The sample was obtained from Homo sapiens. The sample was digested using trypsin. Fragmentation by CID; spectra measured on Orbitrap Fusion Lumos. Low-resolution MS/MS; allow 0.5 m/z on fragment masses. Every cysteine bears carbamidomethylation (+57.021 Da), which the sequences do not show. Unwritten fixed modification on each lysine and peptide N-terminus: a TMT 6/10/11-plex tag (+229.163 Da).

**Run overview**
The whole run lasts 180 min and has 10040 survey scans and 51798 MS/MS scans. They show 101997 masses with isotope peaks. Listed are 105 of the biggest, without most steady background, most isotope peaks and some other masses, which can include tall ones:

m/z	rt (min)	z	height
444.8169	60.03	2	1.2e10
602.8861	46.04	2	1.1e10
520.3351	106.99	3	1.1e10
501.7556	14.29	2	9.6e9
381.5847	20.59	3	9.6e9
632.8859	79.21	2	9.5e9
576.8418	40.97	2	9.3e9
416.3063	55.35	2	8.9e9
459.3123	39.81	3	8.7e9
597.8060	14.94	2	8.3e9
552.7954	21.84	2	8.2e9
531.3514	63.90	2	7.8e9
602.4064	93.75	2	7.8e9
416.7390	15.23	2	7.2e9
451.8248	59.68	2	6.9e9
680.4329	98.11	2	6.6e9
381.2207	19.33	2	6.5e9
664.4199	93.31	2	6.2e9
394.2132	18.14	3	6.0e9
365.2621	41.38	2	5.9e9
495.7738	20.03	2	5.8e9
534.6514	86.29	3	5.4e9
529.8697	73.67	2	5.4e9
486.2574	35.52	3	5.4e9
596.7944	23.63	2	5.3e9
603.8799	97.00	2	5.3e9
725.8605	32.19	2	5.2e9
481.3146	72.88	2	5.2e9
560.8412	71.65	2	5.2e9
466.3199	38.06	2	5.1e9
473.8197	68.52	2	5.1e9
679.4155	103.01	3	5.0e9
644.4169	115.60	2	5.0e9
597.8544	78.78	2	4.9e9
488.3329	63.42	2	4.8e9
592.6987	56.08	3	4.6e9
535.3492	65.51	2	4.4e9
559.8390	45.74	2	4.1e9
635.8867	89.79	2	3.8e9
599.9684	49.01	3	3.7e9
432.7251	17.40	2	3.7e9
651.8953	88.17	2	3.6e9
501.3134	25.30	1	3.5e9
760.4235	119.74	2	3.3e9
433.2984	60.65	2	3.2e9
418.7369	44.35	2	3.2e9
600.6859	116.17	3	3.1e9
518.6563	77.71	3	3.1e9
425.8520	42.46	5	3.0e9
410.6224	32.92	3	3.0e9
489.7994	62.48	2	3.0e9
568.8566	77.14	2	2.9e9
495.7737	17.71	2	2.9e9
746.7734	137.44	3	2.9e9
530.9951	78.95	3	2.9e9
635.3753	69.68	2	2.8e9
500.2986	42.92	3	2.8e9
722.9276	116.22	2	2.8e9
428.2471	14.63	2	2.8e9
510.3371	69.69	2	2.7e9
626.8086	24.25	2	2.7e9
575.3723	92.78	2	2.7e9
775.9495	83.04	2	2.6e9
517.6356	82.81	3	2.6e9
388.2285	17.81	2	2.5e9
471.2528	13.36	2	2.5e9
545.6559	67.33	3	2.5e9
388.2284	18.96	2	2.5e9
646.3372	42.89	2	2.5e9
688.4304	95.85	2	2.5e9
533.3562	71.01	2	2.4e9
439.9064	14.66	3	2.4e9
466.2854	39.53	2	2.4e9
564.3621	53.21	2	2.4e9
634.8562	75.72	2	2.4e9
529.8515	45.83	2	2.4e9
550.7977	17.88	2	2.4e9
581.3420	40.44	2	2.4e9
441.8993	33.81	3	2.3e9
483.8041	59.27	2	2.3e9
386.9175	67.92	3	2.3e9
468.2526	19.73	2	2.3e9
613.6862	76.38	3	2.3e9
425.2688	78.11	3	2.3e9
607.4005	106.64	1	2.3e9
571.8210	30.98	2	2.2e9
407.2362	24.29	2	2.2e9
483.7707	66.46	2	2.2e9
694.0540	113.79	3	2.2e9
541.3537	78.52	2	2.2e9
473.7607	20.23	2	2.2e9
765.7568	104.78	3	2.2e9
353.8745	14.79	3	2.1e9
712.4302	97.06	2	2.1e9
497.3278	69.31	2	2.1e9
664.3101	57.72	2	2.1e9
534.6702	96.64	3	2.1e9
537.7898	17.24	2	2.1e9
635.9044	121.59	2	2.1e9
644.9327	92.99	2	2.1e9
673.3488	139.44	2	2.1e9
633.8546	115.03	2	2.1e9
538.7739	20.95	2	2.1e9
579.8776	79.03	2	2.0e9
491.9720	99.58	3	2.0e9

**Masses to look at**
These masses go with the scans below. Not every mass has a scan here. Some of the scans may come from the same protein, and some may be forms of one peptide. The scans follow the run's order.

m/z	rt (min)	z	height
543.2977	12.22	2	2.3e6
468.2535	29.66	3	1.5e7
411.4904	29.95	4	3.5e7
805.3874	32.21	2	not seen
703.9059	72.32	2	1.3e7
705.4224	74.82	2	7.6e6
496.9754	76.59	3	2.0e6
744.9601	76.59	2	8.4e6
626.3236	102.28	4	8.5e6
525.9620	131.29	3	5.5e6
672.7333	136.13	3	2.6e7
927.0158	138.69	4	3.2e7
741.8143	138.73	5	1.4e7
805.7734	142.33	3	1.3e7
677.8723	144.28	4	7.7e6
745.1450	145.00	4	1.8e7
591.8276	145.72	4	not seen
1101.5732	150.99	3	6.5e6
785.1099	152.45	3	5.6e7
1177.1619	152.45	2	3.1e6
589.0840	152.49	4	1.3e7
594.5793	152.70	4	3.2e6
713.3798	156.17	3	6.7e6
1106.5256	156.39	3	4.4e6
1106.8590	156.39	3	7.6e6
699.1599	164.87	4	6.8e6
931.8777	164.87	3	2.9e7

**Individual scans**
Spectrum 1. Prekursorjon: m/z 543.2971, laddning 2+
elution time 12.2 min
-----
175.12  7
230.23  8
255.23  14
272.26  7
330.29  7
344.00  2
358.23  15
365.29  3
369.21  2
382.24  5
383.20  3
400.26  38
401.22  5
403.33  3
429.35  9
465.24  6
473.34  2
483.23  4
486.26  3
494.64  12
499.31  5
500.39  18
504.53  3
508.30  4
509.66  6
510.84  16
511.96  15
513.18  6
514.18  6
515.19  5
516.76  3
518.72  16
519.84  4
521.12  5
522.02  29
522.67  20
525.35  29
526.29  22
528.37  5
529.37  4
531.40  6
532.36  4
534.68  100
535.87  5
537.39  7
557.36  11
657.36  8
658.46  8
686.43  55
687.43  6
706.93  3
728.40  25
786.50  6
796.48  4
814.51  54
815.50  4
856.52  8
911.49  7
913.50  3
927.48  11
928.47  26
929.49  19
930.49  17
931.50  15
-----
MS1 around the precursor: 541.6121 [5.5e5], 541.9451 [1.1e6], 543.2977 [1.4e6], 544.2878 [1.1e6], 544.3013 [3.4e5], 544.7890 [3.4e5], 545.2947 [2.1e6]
Annotated peaks: [(175.12, "y1 +R"), (272.26, "y2 +P"), (400.26, "y3 +Q"), (657.36, "y5 +QE"), (728.40, "y6 +A"), (358.23, "b1 +Q"), (429.35, "b2 +A"), (557.36, "b3 +Q"), (686.43, "b4 +E"), (814.51, "b5 +Q"), (911.49, "b6 +P"), (255.23, "y2-NH3"), (382.24, "y3-H2O"), (796.48, "b5-H2O"), (330.29, "a1"), (786.50, "a5"), (534.68, "prec-H2O++"), (687.43, "b4 13C"), (815.50, "b5 13C")]
Peptide: QAQEQPR
Assignment confidence: 0.99

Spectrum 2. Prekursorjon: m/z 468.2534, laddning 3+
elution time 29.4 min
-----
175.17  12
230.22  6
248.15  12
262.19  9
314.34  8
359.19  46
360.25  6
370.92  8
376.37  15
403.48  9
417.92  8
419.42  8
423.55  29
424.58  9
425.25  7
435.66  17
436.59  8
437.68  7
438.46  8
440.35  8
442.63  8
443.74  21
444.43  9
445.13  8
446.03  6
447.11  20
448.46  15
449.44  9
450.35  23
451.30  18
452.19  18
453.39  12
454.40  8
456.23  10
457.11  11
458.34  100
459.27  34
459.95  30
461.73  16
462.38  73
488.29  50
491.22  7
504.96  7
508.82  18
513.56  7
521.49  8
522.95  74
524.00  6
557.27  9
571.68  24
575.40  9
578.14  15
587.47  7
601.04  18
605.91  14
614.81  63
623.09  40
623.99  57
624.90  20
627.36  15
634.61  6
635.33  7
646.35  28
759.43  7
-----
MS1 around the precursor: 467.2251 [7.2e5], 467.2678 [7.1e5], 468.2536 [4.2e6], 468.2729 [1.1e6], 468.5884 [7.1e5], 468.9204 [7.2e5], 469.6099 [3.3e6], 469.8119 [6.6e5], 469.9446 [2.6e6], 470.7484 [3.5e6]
Annotated peaks: [(175.17, "y1 +R"), (262.19, "y2 +S"), (575.40, "b3 +EES"), (646.35, "b4 +A"), (759.43, "b5 +L"), (614.81, "b9++"), (627.36, "y5-NH3"), (557.27, "b3-H2O"), (605.91, "b9-H2O++"), (359.19, "y3 or b1"), (458.34, "y8++ or b6++"), (488.29, "y4 or b2"), (522.95, "y9++ or b7++"), (462.38, "prec-H2O+++")]
Peptide: EESALREPSR
Assignment confidence: 0.99

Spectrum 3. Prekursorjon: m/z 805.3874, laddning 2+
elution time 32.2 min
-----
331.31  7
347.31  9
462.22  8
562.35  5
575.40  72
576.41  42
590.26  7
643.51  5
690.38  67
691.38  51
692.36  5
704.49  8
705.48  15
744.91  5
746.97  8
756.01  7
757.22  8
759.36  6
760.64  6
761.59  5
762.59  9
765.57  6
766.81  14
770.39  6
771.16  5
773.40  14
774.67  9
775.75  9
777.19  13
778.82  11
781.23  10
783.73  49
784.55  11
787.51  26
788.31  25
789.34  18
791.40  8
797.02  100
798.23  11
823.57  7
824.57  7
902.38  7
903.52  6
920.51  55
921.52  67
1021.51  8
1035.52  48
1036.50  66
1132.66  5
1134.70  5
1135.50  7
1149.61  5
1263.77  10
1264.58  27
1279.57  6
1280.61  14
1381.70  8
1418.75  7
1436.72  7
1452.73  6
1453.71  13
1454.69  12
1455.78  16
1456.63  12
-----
Annotated peaks: [(347.31, "y3 +TAR"), (575.40, "y5 +VE"), (690.38, "y6 +D"), (1279.57, "y11"), (331.31, "b1 +T"), (462.22, "b2 +M"), (590.26, "b3 +Q"), (704.49, "b4 +N"), (920.51, "b6 +TN[+0.9840]"), (1035.52, "b7 +D"), (1134.70, "b8 +V"), (1263.77, "b9 +E"), (902.38, "b6-H2O"), (1418.75, "b11-NH3"), (562.35, "a3"), (787.51, "b5-H2O or y7-H2O")]
Peptide: TMQNTN[+0.9840]DVETAR
Assignment confidence: 0.75
Also possible: TMQN[+0.9840]TNDVETAR 0.20
Localization is not certain.

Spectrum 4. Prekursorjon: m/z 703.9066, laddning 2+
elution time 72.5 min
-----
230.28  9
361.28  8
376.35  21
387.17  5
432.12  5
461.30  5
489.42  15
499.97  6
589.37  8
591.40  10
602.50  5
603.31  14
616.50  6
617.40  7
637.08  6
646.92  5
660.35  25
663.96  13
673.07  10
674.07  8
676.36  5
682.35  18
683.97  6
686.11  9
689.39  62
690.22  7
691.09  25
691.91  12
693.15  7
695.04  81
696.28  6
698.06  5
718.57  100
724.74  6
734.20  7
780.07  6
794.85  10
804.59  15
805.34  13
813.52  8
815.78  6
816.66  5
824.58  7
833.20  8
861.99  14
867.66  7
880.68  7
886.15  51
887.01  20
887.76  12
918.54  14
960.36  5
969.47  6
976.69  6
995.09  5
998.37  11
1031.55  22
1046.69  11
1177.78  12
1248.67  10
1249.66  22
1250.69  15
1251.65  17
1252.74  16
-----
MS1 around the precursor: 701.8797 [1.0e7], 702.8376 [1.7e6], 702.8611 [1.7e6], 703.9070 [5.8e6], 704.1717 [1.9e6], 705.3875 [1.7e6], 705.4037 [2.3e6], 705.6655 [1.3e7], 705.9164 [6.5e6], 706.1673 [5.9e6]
Annotated peaks: [(376.35, "y1 +K"), (602.50, "y3 +IL"), (689.39, "y4 +S"), (804.59, "y5 +D"), (1046.69, "y7 +QN"), (361.28, "b1 +M"), (603.31, "b3 +QN"), (718.57, "b4 +D"), (805.34, "b5 +S"), (1031.55, "b7 +IL"), (461.30, "a2"), (489.42, "y2 or b2"), (918.54, "b6 or y6"), (695.04, "prec-H2O++"), (690.22, "y4 13C")]
Peptide: MQNDSILK
Assignment confidence: 0.99

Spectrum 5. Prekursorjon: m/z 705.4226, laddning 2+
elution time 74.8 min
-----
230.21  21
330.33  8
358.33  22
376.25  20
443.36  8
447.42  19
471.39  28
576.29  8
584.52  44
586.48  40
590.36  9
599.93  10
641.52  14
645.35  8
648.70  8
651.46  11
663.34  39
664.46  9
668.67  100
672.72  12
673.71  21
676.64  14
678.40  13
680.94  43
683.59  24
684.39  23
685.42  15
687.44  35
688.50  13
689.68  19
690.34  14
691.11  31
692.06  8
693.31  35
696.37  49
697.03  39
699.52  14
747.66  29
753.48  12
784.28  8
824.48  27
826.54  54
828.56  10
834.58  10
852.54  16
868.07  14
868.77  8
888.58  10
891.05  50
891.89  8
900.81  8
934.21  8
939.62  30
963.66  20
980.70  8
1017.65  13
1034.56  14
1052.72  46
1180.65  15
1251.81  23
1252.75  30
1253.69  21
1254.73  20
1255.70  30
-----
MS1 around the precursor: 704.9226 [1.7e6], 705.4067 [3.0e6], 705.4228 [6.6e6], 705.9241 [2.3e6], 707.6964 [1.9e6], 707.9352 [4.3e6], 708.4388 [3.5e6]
Annotated peaks: [(376.25, "y1 +K"), (447.42, "y2 +A"), (663.34, "y4 +SE"), (826.54, "y5 +Y"), (939.62, "y6 +L"), (1052.72, "y7 +L"), (358.33, "b1 +Q"), (471.39, "b2 +L"), (584.52, "b3 +L"), (747.66, "b4 +Y"), (834.58, "b5 +S"), (963.66, "b6 +E"), (1034.56, "b7 +A"), (645.35, "y4-H2O"), (1017.65, "b7-NH3"), (330.33, "a1"), (443.36, "a2"), (696.37, "prec-H2O++"), (664.46, "y4 13C")]
Peptide: QLLYSEAK
Assignment confidence: 0.99

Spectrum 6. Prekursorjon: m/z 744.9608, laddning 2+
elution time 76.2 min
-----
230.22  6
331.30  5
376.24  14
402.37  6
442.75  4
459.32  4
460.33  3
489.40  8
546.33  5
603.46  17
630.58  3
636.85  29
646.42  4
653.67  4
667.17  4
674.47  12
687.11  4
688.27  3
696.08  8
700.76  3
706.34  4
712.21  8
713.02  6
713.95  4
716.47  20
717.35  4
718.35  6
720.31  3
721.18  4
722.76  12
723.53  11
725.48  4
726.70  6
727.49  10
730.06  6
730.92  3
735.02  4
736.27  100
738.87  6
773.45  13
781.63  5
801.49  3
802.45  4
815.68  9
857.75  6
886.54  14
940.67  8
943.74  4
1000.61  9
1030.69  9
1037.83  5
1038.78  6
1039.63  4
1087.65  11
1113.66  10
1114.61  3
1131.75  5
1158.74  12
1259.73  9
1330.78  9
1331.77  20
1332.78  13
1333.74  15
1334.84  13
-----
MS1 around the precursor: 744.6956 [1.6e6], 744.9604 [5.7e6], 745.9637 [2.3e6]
Annotated peaks: [(376.24, "y1 +K"), (489.40, "y2 +L"), (603.46, "y3 +N"), (716.47, "y4 +I"), (815.68, "y5 +V"), (943.74, "y6 +Q"), (1030.69, "y7 +S"), (1087.65, "y8 +G"), (1158.74, "y9 +A"), (331.30, "b1 +T"), (402.37, "b2 +A"), (459.32, "b3 +G"), (546.33, "b4 +S"), (674.47, "b5 +Q"), (773.45, "b6 +V"), (886.54, "b7 +I"), (1000.61, "b8 +N"), (1113.66, "b9 +L"), (646.42, "a5"), (736.27, "prec-H2O++"), (717.35, "y4 13C"), (1114.61, "b9 13C")]
Peptide: TAGSQVINLK
Assignment confidence: 0.99

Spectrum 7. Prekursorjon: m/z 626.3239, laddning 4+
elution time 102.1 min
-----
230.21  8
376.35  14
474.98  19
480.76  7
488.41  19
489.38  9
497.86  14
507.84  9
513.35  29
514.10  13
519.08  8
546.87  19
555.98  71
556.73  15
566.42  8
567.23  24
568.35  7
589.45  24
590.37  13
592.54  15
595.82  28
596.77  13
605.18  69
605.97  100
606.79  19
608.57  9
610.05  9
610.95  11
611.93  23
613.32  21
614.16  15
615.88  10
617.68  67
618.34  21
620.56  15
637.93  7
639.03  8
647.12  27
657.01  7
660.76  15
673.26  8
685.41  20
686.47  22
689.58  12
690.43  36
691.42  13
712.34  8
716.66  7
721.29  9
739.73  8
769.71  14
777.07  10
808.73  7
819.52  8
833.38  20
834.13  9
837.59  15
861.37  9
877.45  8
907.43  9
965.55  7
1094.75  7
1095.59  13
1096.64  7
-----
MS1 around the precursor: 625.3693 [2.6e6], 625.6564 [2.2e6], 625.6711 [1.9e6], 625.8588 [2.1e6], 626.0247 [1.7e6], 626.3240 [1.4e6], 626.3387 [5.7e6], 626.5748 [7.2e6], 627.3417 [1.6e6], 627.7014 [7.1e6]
Annotated peaks: [(488.41, "y4"), (589.45, "y5 +T"), (690.43, "y6 +T"), (837.59, "y7 +F"), (647.12, "y11++"), (605.97, "b8++"), (712.34, "b10++ +PD"), (769.71, "b11++ +D"), (833.38, "b12++ +Q"), (555.98, "b12+++"), (907.43, "b13++ +F"), (605.18, "b13+++"), (777.07, "b18+++"), (819.52, "y7-H2O"), (637.93, "y11-H2O++"), (691.42, "y6 13C")]
Peptide: MVLSRPCHPDDQFTTSILR
Assignment confidence: 0.99

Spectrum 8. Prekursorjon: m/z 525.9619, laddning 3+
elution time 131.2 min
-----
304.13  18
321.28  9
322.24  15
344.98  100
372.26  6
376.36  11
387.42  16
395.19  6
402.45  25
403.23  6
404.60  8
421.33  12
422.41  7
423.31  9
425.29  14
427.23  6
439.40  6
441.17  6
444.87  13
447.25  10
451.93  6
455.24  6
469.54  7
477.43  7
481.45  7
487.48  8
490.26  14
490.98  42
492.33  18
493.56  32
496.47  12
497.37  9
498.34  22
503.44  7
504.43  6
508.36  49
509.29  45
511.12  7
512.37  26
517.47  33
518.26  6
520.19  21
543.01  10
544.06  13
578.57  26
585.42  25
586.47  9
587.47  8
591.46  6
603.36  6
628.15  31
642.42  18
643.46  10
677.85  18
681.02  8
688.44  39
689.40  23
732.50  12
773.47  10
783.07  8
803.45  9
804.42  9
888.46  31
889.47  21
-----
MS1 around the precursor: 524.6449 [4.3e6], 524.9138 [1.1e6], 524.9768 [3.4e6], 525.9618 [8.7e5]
Annotated peaks: [(322.24, "y2 +FR"), (421.33, "y3 +V"), (492.33, "y4 +A"), (591.46, "y5 +V"), (688.44, "y6 +P"), (344.98, "y6++"), (803.45, "y7 +D"), (402.45, "y7++"), (496.47, "y9++ +GM"), (585.42, "b3 +ELI"), (642.42, "b4 +G"), (773.47, "b5 +M"), (888.46, "b6 +D"), (444.87, "b6++"), (493.56, "b7++ +P"), (543.01, "b8++ +V"), (578.57, "b9++ +A"), (628.15, "b10++ +V"), (520.19, "prec-H2O+++"), (586.47, "b3 13C"), (689.40, "y6 13C"), (889.47, "b6 13C")]
Peptide: ELIGMDPVAVFR
Assignment confidence: 0.99

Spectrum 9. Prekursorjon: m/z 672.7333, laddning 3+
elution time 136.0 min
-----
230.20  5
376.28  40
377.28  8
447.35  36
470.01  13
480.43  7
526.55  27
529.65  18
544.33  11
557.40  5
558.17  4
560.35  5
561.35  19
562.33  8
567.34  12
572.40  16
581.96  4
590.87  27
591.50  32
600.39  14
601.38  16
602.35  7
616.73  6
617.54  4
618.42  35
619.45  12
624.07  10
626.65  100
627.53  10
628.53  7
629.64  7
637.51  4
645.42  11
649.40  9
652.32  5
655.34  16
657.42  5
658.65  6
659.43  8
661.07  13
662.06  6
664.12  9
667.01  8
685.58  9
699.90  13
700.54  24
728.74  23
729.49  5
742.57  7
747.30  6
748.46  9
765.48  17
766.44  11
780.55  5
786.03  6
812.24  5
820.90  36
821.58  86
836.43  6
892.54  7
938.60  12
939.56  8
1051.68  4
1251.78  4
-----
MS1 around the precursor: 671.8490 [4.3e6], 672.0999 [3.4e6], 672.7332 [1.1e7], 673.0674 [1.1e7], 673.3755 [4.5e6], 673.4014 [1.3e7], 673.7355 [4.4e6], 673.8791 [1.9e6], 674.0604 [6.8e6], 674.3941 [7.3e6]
Annotated peaks: [(376.28, "y1 +K"), (447.35, "y2 +A"), (561.35, "y3 +N"), (618.42, "y4 +G"), (765.48, "y5 +F"), (836.43, "y6 +A"), (557.40, "b3 +TIL"), (685.58, "b5 +GA"), (742.57, "b6 +G"), (938.60, "b8 +PV"), (470.01, "b8++"), (1051.68, "b9 +L"), (526.55, "b9++"), (590.87, "b10++ +E"), (1251.78, "b11 +A"), (626.65, "b11++"), (699.90, "b12++ +F"), (728.74, "b13++ +G"), (820.90, "b15++ +NA"), (544.33, "y3-NH3"), (600.39, "y4-H2O"), (601.38, "y4-NH3"), (748.46, "y5-NH3"), (581.96, "b10-H2O++"), (377.28, "y1 13C"), (562.33, "y3 13C"), (602.35, "y4-NH3 13C"), (619.45, "y4 13C"), (766.44, "y5 13C"), (939.56, "b8 13C")]
Peptide: TILGAGPVLEAFGNAK
Assignment confidence: 0.99

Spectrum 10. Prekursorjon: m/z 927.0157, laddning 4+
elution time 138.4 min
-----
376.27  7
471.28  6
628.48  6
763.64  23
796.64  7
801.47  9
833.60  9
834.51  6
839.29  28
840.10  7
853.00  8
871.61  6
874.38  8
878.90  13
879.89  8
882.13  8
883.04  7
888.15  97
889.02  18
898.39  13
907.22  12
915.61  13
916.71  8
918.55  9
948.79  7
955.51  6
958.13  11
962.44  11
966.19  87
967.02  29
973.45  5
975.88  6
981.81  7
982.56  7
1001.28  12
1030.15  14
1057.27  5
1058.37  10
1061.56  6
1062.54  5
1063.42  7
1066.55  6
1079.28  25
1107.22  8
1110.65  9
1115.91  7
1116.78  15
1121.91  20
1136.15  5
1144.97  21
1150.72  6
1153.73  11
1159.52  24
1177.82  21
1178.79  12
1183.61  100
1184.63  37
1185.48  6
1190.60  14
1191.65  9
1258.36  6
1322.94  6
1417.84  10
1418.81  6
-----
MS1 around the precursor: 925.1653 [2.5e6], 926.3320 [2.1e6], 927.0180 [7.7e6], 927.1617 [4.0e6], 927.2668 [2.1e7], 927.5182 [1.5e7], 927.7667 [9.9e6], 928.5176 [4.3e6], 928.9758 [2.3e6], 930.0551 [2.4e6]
Annotated peaks: [(376.27, "y1 +K"), (1063.42, "y6"), (796.64, "y12++"), (853.00, "y13++ +I"), (966.19, "y15++ +PE"), (1144.97, "y16++ +K"), (763.64, "y16+++"), (801.47, "y17+++ +I"), (1258.36, "y18++ +N"), (839.29, "y18+++"), (1322.94, "y19++ +E"), (958.13, "y21+++ +QV"), (1030.15, "y23+++ +SE"), (1079.28, "y24+++ +F"), (1121.91, "y25+++ +Q"), (471.28, "b2 +LQ"), (962.44, "b6"), (1061.56, "b7 +V"), (1190.60, "b8 +E"), (1417.84, "b10 +NI"), (888.15, "b11++ +K"), (1107.22, "b15++"), (1150.72, "b16++ +S"), (1110.65, "b25+++"), (628.48, "y3-NH3"), (1001.28, "b13++ or y22+++"), (1191.65, "b8 13C"), (1418.81, "b10 13C")]
Peptide: LQFSEQVENIKPEIVSVTAACEELRK
Assignment confidence: 0.99

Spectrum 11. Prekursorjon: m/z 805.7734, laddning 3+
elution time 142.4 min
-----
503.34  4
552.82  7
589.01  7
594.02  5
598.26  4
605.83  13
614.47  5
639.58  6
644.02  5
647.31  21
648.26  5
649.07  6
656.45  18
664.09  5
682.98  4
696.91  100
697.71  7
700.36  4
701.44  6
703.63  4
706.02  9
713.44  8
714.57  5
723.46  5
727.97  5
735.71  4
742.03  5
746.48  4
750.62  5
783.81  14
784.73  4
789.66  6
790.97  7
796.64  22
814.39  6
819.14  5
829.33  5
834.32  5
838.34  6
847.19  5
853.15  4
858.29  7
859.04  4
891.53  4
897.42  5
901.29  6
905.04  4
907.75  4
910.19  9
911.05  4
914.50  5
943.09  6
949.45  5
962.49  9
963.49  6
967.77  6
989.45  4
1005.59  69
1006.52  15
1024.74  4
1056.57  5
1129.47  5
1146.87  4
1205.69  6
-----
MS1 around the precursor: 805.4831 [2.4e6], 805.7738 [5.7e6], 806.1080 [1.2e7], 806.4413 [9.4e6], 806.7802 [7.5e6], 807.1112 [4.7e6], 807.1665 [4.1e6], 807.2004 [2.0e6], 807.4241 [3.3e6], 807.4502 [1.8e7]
Annotated peaks: [(1005.59, "y8"), (552.82, "y9++ +V"), (1205.69, "y10 +T"), (614.47, "b4"), (713.44, "b5 +V"), (814.39, "b6 +T"), (1024.74, "b8 +PL"), (605.83, "b9++ +W"), (656.45, "b10++ +T"), (706.02, "b11++ +V"), (796.64, "b6-H2O"), (647.31, "b10-H2O++"), (714.57, "b5 13C"), (1006.52, "y8 13C")]
Peptide: VADVVTPLWTVPYAEQLER
Assignment confidence: 0.90

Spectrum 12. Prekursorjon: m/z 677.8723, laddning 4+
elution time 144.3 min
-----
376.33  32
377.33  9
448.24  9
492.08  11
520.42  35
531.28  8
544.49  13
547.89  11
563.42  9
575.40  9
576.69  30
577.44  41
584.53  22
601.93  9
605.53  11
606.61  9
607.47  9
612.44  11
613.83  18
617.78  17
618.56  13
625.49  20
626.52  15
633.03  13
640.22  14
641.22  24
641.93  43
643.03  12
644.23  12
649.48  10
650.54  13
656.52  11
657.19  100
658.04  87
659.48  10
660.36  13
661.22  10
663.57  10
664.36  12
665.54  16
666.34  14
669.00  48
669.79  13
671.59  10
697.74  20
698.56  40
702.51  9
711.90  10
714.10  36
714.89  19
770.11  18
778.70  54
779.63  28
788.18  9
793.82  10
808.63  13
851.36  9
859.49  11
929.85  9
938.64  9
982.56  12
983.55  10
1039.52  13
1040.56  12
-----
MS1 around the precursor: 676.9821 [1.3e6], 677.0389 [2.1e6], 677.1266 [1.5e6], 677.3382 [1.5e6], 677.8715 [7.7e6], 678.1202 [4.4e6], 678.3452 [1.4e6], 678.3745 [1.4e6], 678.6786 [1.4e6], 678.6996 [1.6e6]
Annotated peaks: [(376.33, "y1 +K"), (657.19, "y10++"), (714.10, "y11++ +I"), (778.70, "y12++ +E"), (982.56, "b6"), (1039.52, "b7 +G"), (520.42, "b7++"), (377.33, "y1 13C")]
Peptide: QQFEGYGLEIPDILNASNLK picked at isotope +1
Assignment confidence: 0.65

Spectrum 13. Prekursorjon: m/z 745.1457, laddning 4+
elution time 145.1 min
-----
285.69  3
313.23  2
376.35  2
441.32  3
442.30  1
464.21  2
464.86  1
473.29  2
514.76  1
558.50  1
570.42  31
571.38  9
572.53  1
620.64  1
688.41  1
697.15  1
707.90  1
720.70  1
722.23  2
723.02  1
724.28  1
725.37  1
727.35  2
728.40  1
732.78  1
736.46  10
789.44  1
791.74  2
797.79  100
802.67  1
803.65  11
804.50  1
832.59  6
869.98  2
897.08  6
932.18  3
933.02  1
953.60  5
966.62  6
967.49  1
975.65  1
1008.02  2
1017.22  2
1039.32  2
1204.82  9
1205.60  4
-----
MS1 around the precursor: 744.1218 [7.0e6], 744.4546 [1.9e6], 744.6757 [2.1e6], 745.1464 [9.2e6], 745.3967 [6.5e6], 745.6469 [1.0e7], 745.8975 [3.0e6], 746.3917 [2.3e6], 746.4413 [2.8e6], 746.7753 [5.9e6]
Annotated peaks: [(376.35, "y1 +K"), (570.42, "y3 +PP"), (285.69, "y3++"), (869.98, "y11++"), (932.18, "b14++"), (1204.82, "b17++ +STK"), (966.62, "b15-H2O++"), (571.38, "y3 13C")]
Peptide: FSDLFSLAEEYEDSSTKPPK
Assignment confidence: 0.90

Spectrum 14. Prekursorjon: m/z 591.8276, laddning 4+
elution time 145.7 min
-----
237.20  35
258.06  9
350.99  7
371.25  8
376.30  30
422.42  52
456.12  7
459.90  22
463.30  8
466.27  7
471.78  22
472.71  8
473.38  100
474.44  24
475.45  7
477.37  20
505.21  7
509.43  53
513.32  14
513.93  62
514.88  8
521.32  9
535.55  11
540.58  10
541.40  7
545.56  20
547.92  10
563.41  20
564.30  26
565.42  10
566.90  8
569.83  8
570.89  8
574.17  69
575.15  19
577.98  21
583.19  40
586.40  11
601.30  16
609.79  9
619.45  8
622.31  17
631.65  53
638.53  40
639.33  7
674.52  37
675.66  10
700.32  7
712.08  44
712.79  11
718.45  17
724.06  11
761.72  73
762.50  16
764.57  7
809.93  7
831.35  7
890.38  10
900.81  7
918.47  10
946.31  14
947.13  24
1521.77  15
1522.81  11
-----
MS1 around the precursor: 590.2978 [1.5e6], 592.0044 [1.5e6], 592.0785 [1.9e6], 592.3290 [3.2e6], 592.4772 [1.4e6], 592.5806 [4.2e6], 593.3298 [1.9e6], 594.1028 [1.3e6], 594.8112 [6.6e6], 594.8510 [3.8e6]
Annotated peaks: [(376.30, "y1 +K"), (473.38, "y2 +P"), (237.20, "y2++"), (586.40, "y3 +I"), (422.42, "y5++ +PC"), (471.78, "y6++ +V"), (545.56, "y7++ +F"), (609.79, "y8++ +E"), (674.52, "y9++ +E"), (724.06, "y10++ +V"), (918.47, "b6"), (459.90, "b6++"), (509.43, "b7++ +V"), (574.17, "b8++ +E"), (638.53, "b9++ +E"), (712.08, "b10++ +F"), (1521.77, "b11 +V"), (761.72, "b11++"), (809.93, "b12++ +P"), (946.31, "b14++ +CI"), (513.32, "a3"), (890.38, "b13++ or a6"), (474.44, "y2 13C"), (1522.81, "b11 13C")]
Peptide: TPITFEVEEFVPCIPK
Assignment confidence: 0.99

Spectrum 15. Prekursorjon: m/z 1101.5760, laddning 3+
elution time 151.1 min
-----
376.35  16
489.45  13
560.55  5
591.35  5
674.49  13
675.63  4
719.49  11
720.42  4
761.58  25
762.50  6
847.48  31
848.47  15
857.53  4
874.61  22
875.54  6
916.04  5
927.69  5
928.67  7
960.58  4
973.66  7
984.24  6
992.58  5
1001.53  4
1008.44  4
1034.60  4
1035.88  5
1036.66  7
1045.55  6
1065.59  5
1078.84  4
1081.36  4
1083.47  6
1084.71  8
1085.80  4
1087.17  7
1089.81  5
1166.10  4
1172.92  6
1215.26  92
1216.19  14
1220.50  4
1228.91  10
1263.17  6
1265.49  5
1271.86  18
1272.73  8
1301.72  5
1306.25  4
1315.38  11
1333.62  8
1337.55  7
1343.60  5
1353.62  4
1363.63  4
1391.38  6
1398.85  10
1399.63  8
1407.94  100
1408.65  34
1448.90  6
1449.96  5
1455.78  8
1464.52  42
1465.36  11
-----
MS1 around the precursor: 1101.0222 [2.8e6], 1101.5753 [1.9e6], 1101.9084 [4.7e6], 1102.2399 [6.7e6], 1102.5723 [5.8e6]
Annotated peaks: [(376.35, "y1 +K"), (489.45, "y2 +L"), (560.55, "y3 +A"), (674.49, "y4 +N"), (761.58, "y5 +S"), (874.61, "y6 +I"), (973.66, "y7 +V"), (1228.91, "y21++"), (591.35, "b3 +TFL"), (719.49, "b4 +Q"), (847.48, "b5 +Q"), (1333.62, "b10"), (1001.53, "b16++"), (1215.26, "b20++"), (1271.86, "b21++ +I"), (1315.38, "b22++ +S"), (1407.94, "b24++ +NA"), (1464.52, "b25++ +L"), (1084.71, "y8-NH3"), (992.58, "b16-H2O++"), (1306.25, "b22-H2O++"), (1398.85, "b24-H2O++"), (675.63, "y4 13C"), (720.42, "b4 13C"), (762.50, "y5 13C"), (848.47, "b5 13C"), (875.54, "y6 13C"), (1085.80, "y8-NH3 13C")]
Peptide: TFLQQPSGNMDDSGFFSIQVISNALK
Assignment confidence: 0.99

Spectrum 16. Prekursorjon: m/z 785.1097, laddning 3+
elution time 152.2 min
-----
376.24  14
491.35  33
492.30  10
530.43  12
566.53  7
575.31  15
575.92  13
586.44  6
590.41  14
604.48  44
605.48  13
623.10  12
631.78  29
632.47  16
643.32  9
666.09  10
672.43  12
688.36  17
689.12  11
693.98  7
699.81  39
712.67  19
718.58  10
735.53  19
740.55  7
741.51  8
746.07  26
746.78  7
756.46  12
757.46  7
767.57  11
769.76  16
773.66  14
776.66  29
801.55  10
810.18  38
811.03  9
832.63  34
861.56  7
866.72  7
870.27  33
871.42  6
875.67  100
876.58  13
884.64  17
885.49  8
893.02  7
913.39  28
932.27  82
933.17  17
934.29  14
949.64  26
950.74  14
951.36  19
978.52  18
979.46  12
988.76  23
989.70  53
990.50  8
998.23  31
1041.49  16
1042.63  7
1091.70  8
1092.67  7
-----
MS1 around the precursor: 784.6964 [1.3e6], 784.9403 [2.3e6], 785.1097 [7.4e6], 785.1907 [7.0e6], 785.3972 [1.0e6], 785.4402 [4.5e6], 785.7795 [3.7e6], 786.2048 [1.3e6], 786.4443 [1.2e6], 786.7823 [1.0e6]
Annotated peaks: [(376.24, "y1 +K"), (491.35, "y2 +D"), (604.48, "y3 +I"), (735.53, "y4 +M"), (978.52, "y6 +DQ"), (1091.70, "y7 +I"), (575.31, "b8++"), (688.36, "b10++ +LI"), (746.07, "b11++ +D"), (810.18, "b12++ +Q"), (875.67, "b13++ +M"), (932.27, "b14++ +I"), (989.70, "b15++ +D"), (586.44, "y3-H2O"), (590.41, "b3-H2O"), (832.63, "b5-H2O"), (566.53, "b8-H2O++"), (866.72, "b13-H2O++"), (631.78, "y9++ or b9++"), (492.30, "y2 13C"), (605.48, "y3 13C"), (979.46, "y6 13C")]
Peptide: HLQIEIEGLIDQMIDK
Assignment confidence: 0.99

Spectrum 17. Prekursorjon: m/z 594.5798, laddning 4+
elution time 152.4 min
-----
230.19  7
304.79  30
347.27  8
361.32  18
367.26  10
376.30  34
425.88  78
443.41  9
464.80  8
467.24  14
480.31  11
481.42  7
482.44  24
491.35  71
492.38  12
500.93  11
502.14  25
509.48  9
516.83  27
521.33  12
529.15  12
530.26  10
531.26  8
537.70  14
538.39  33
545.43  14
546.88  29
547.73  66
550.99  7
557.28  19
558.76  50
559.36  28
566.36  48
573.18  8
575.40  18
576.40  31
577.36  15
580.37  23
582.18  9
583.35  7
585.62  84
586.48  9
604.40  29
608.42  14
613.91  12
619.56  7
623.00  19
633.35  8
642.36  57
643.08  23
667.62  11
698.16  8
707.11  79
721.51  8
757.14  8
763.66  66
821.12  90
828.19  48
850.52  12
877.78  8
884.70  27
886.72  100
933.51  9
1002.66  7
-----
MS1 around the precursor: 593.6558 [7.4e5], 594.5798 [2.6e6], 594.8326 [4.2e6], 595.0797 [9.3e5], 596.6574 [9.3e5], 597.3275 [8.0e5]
Relative to scan 16, the neutral mass is about 21.98 Da heavier. Recurring here: scan 16's b8++, y1, y2 and y3. Shifted by that mass, divided by the ion's charge: that scan's b11++ to 757.14, b12++ to 821.12, b13++ to 886.72.
Annotated peaks: [(376.30, "y1 +K"), (491.35, "y2 +D"), (604.40, "y3 +I"), (500.93, "y6++ +D[+21.9819]QM"), (557.28, "y7++ +I"), (613.91, "y8++ +L"), (642.36, "y9++ +G"), (707.11, "y10++ +E"), (763.66, "y11++ +I"), (828.19, "y12++ +E"), (884.70, "y13++ +I"), (367.26, "b1 +H"), (480.31, "b2 +L"), (608.42, "b3 +Q"), (304.79, "b3++"), (721.51, "b4 +I"), (361.32, "b4++"), (850.52, "b5 +E"), (425.88, "b5++"), (482.44, "b6++ +I"), (546.88, "b7++ +E"), (575.40, "b8++ +G"), (757.14, "b11++ +LID[+21.9819]"), (821.12, "b12++ +Q"), (886.72, "b13++ +M"), (633.35, "y9-H2O++"), (566.36, "b8-H2O++"), (623.00, "b9-H2O++"), (580.37, "a3"), (492.38, "y2 13C")]
Peptide: HLQIEIEGLIDQMIDK, carrying a sodium ion in place of a proton (+21.982 Da) at an undetermined site
Assignment confidence: 0.90

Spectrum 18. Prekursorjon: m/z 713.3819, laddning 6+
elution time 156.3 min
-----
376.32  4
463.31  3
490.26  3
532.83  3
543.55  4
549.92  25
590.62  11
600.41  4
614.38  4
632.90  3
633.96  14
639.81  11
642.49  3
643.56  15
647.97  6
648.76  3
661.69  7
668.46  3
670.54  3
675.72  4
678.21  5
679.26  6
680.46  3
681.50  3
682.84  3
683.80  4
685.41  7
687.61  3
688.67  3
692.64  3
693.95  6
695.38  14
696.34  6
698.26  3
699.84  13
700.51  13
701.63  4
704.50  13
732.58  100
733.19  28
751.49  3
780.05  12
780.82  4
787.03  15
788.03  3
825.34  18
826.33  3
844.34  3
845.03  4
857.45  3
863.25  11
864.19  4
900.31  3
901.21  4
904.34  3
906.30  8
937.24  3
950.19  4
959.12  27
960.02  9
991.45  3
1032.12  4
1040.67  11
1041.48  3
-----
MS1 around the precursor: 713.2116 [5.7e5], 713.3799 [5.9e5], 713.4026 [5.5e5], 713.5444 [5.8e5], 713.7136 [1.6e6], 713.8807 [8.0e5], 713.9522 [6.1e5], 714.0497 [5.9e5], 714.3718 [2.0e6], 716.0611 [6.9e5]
Annotated peaks: [(376.32, "y1 +K"), (633.96, "y9++"), (732.58, "y15+++"), (787.03, "y16+++ +Y"), (863.25, "y18+++ +ND"), (643.56, "b9++"), (699.84, "b10++ +L"), (780.05, "b11++ +C"), (959.12, "b14++ +END"), (1040.67, "b15++ +Y"), (825.34, "b5 or y17+++")]
Peptide: MTLLHFLAELCENDYPDVLKFPDELAHVEK picked at isotope +1
Assignment confidence: 0.98

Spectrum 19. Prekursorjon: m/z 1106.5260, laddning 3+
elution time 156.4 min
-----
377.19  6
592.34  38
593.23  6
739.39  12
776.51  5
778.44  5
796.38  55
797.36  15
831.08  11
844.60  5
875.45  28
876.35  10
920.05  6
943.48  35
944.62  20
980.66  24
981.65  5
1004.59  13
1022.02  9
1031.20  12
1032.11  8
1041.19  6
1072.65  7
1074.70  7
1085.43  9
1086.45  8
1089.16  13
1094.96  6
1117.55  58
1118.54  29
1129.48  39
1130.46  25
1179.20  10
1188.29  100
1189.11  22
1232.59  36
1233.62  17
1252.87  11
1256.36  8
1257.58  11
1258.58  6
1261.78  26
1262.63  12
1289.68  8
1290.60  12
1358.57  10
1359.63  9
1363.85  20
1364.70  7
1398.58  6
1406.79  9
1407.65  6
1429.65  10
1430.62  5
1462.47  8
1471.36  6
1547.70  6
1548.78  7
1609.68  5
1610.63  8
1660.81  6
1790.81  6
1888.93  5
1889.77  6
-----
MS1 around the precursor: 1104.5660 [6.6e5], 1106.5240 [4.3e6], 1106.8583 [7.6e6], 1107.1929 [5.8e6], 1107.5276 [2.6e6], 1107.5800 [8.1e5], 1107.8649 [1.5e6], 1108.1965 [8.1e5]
Annotated peaks: [(377.19, "y3 +SDR"), (592.34, "y5 +SQ"), (739.39, "y6 +F"), (796.38, "y7 +G"), (943.48, "y8 +F"), (1129.48, "y9 +W"), (1257.58, "y10 +Q"), (1358.57, "y11 +T"), (1429.65, "y12 +A"), (776.51, "b5"), (875.45, "b6 +V"), (1004.59, "b7 +E"), (1117.55, "b8 +I"), (1232.59, "b9 +D"), (1547.70, "b12 +PSM"), (1660.81, "b13 +L"), (831.08, "b13++"), (1888.93, "b15 +EV"), (980.66, "b16++ +A"), (1031.20, "b17++ +T"), (1094.96, "b18++ +Q"), (1188.29, "b19++ +W"), (1261.78, "b20++ +F"), (1290.60, "b21++ +G"), (1363.85, "b22++ +F"), (1471.36, "b24++ +SQ"), (778.44, "y7-H2O"), (1022.02, "b17-H2O++"), (1179.20, "b19-H2O++"), (1252.87, "b20-H2O++"), (593.23, "y5 13C"), (797.36, "y7 13C"), (876.35, "b6 13C"), (944.62, "y8 13C"), (1118.54, "b8 13C"), (1130.46, "y9 13C"), (1233.62, "b9 13C"), (1258.58, "y10 13C"), (1359.63, "y11 13C"), (1430.62, "y12 13C"), (1889.77, "b15 13C")]
Peptide: SCIDAVEIDPSMLEVATQWFGFSQSDR
Assignment confidence: 0.99

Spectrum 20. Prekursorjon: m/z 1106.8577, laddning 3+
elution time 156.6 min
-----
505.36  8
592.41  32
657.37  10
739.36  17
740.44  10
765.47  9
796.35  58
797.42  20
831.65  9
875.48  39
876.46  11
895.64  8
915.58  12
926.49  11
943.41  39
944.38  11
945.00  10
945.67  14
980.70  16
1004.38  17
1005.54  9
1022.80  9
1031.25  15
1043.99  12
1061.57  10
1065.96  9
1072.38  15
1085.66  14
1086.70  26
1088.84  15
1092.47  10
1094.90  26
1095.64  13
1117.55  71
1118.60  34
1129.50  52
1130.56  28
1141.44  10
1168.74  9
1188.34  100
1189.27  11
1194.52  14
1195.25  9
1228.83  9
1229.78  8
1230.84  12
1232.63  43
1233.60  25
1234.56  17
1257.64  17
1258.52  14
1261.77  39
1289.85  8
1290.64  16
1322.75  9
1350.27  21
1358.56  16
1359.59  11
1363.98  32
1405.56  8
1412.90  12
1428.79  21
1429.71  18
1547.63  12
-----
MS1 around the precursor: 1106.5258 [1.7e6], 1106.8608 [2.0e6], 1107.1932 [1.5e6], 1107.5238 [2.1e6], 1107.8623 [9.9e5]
Annotated peaks: [(505.36, "y4"), (592.41, "y5 +S"), (739.36, "y6 +F"), (796.35, "y7 +G"), (943.41, "y8 +F"), (1129.50, "y9 +W"), (1257.64, "y10 +Q"), (1358.56, "y11 +T"), (1429.71, "y12 +A"), (875.48, "b6"), (1117.55, "b8 +EI"), (1232.63, "b9 +D"), (1547.63, "b12 +PSM"), (895.64, "b14++ +LE"), (945.00, "b15++ +V"), (980.70, "b16++ +A"), (1031.25, "b17++ +T"), (1188.34, "b19++ +QW"), (1261.77, "b20++ +F"), (1363.98, "b22++ +GF"), (740.44, "y6 13C"), (797.42, "y7 13C"), (876.46, "b6 13C"), (944.38, "y8 13C"), (1118.60, "b8 13C"), (1130.56, "y9 13C"), (1233.60, "b9 13C"), (1258.52, "y10 13C"), (1359.59, "y11 13C")]
Peptide: SCIDAVEIDPSMLEVATQWFGFSQSDR picked at isotope +1
Assignment confidence: 0.85

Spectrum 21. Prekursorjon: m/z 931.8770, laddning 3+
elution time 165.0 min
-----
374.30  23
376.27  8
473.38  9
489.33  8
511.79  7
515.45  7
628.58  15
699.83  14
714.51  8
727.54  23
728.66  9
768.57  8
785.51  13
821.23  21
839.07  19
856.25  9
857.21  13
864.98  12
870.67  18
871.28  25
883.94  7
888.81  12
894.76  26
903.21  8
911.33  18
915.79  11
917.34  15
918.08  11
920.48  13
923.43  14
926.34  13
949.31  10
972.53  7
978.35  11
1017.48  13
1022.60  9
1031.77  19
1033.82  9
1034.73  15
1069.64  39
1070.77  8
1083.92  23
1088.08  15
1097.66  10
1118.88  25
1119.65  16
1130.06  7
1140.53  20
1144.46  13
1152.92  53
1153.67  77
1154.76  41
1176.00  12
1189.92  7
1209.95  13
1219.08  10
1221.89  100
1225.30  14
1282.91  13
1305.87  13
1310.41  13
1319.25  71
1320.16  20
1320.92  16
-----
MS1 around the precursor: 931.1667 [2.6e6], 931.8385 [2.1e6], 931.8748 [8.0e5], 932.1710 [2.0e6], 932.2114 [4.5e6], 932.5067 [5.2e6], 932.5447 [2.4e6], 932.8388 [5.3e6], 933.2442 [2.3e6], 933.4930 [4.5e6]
Annotated peaks: [(376.27, "y1 +K"), (489.33, "y2 +L"), (1118.88, "y9"), (821.23, "y13++"), (1083.92, "y18++"), (1140.53, "y19++ +L"), (1176.00, "y20++ +A"), (1225.30, "y21++ +V"), (515.45, "b3 +DVA"), (628.58, "b4 +L"), (727.54, "b5 +V"), (1152.92, "b20++"), (1209.95, "b21++ +L"), (1144.46, "b20-H2O++"), (728.66, "b5 13C")]
Peptide: DVALVLTVLLEEETLGTSLGLK and a sodium ion in place of a proton (+21.982 Da), position not fixed by the fragments
Assignment confidence: 0.90

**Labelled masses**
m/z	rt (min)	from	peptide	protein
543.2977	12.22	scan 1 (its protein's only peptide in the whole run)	QAQEQPR	PPP1R12B (rests on one peptide)
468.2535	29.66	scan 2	EESALREPSR	MYO9B
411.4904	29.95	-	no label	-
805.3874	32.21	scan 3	TMQNTN[+0.9840]DVETAR (site uncertain)	CTNNB1
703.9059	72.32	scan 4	MQNDSILK	TOR1AIP1
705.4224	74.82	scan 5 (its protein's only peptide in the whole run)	QLLYSEAK	ERBB3 (rests on one peptide)
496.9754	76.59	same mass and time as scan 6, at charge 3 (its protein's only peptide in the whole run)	TAGSQVINLK	ZNF532 (rests on one peptide)
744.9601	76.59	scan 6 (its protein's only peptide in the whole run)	TAGSQVINLK	ZNF532 (rests on one peptide)
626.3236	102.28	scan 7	MVLSRPCHPDDQFTTSILR	INTS3
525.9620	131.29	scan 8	ELIGMDPVAVFR	MYO9B
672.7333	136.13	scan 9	TILGAGPVLEAFGNAK	MYO9B
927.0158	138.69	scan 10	LQFSEQVENIKPEIVSVTAACEELRK	DIAPH1
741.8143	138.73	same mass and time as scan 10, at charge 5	LQFSEQVENIKPEIVSVTAACEELRK	DIAPH1
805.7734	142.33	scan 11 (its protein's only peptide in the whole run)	VADVVTPLWTVPYAEQLER	TRMT2A (rests on one peptide)
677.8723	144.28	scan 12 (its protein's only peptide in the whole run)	QQFEGYGLEIPDILNASNLK picked at isotope +1 (uncertain)	TMA16, if the peptide is right (rests on one peptide)
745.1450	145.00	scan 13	FSDLFSLAEEYEDSSTKPPK	INTS3
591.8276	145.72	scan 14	TPITFEVEEFVPCIPK	DOCK9
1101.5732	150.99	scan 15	TFLQQPSGNMDDSGFFSIQVISNALK	ATXN3
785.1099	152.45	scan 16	HLQIEIEGLIDQMIDK	DIAPH1
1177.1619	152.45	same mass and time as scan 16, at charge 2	HLQIEIEGLIDQMIDK	DIAPH1
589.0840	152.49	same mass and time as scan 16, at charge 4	HLQIEIEGLIDQMIDK	DIAPH1
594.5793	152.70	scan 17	HLQIEIEGLIDQMIDK and a sodium ion in place of a proton (+21.982 Da), position not fixed by the fragments	DIAPH1
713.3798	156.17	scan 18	MTLLHFLAELCENDYPDVLKFPDELAHVEK picked at isotope +1	DIAPH1
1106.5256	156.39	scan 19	SCIDAVEIDPSMLEVATQWFGFSQSDR	METTL13
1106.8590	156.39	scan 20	SCIDAVEIDPSMLEVATQWFGFSQSDR picked at isotope +1	METTL13
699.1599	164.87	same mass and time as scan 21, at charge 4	DVALVLTVLLEEETLGTSLGLK, carrying a sodium ion in place of a proton (+21.982 Da) at an undetermined site	TOR1AIP1
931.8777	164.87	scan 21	DVALVLTVLLEEETLGTSLGLK with a sodium ion in place of a proton (+21.982 Da) (unlocalised)	TOR1AIP1

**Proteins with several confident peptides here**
- Scans 2, 8 and 9: 3 peptides of Unconventional myosin-IXb (MYO9B, Q13459). These scans cover residues 271-286, 673-684 and 1171-1180 of its 2157 residues.
- Scans 4 and 21: 2 peptides of Torsin-1A-interacting protein 1 (TOR1AIP1, Q5JTV8). These scans cover residues 301-308 and 505-526 of its 583 residues.
- Scans 7 and 13: 2 peptides of Integrator complex subunit 3 (INTS3, Q68E01). These scans cover residues 860-878 and 967-986 of its 1043 residues.
- Scans 10, 16, 17 and 18: 3 peptides of Protein diaphanous homolog 1 (DIAPH1, O60610). These scans cover residues 456-471, 944-969 and 1017-1046 of its 1272 residues.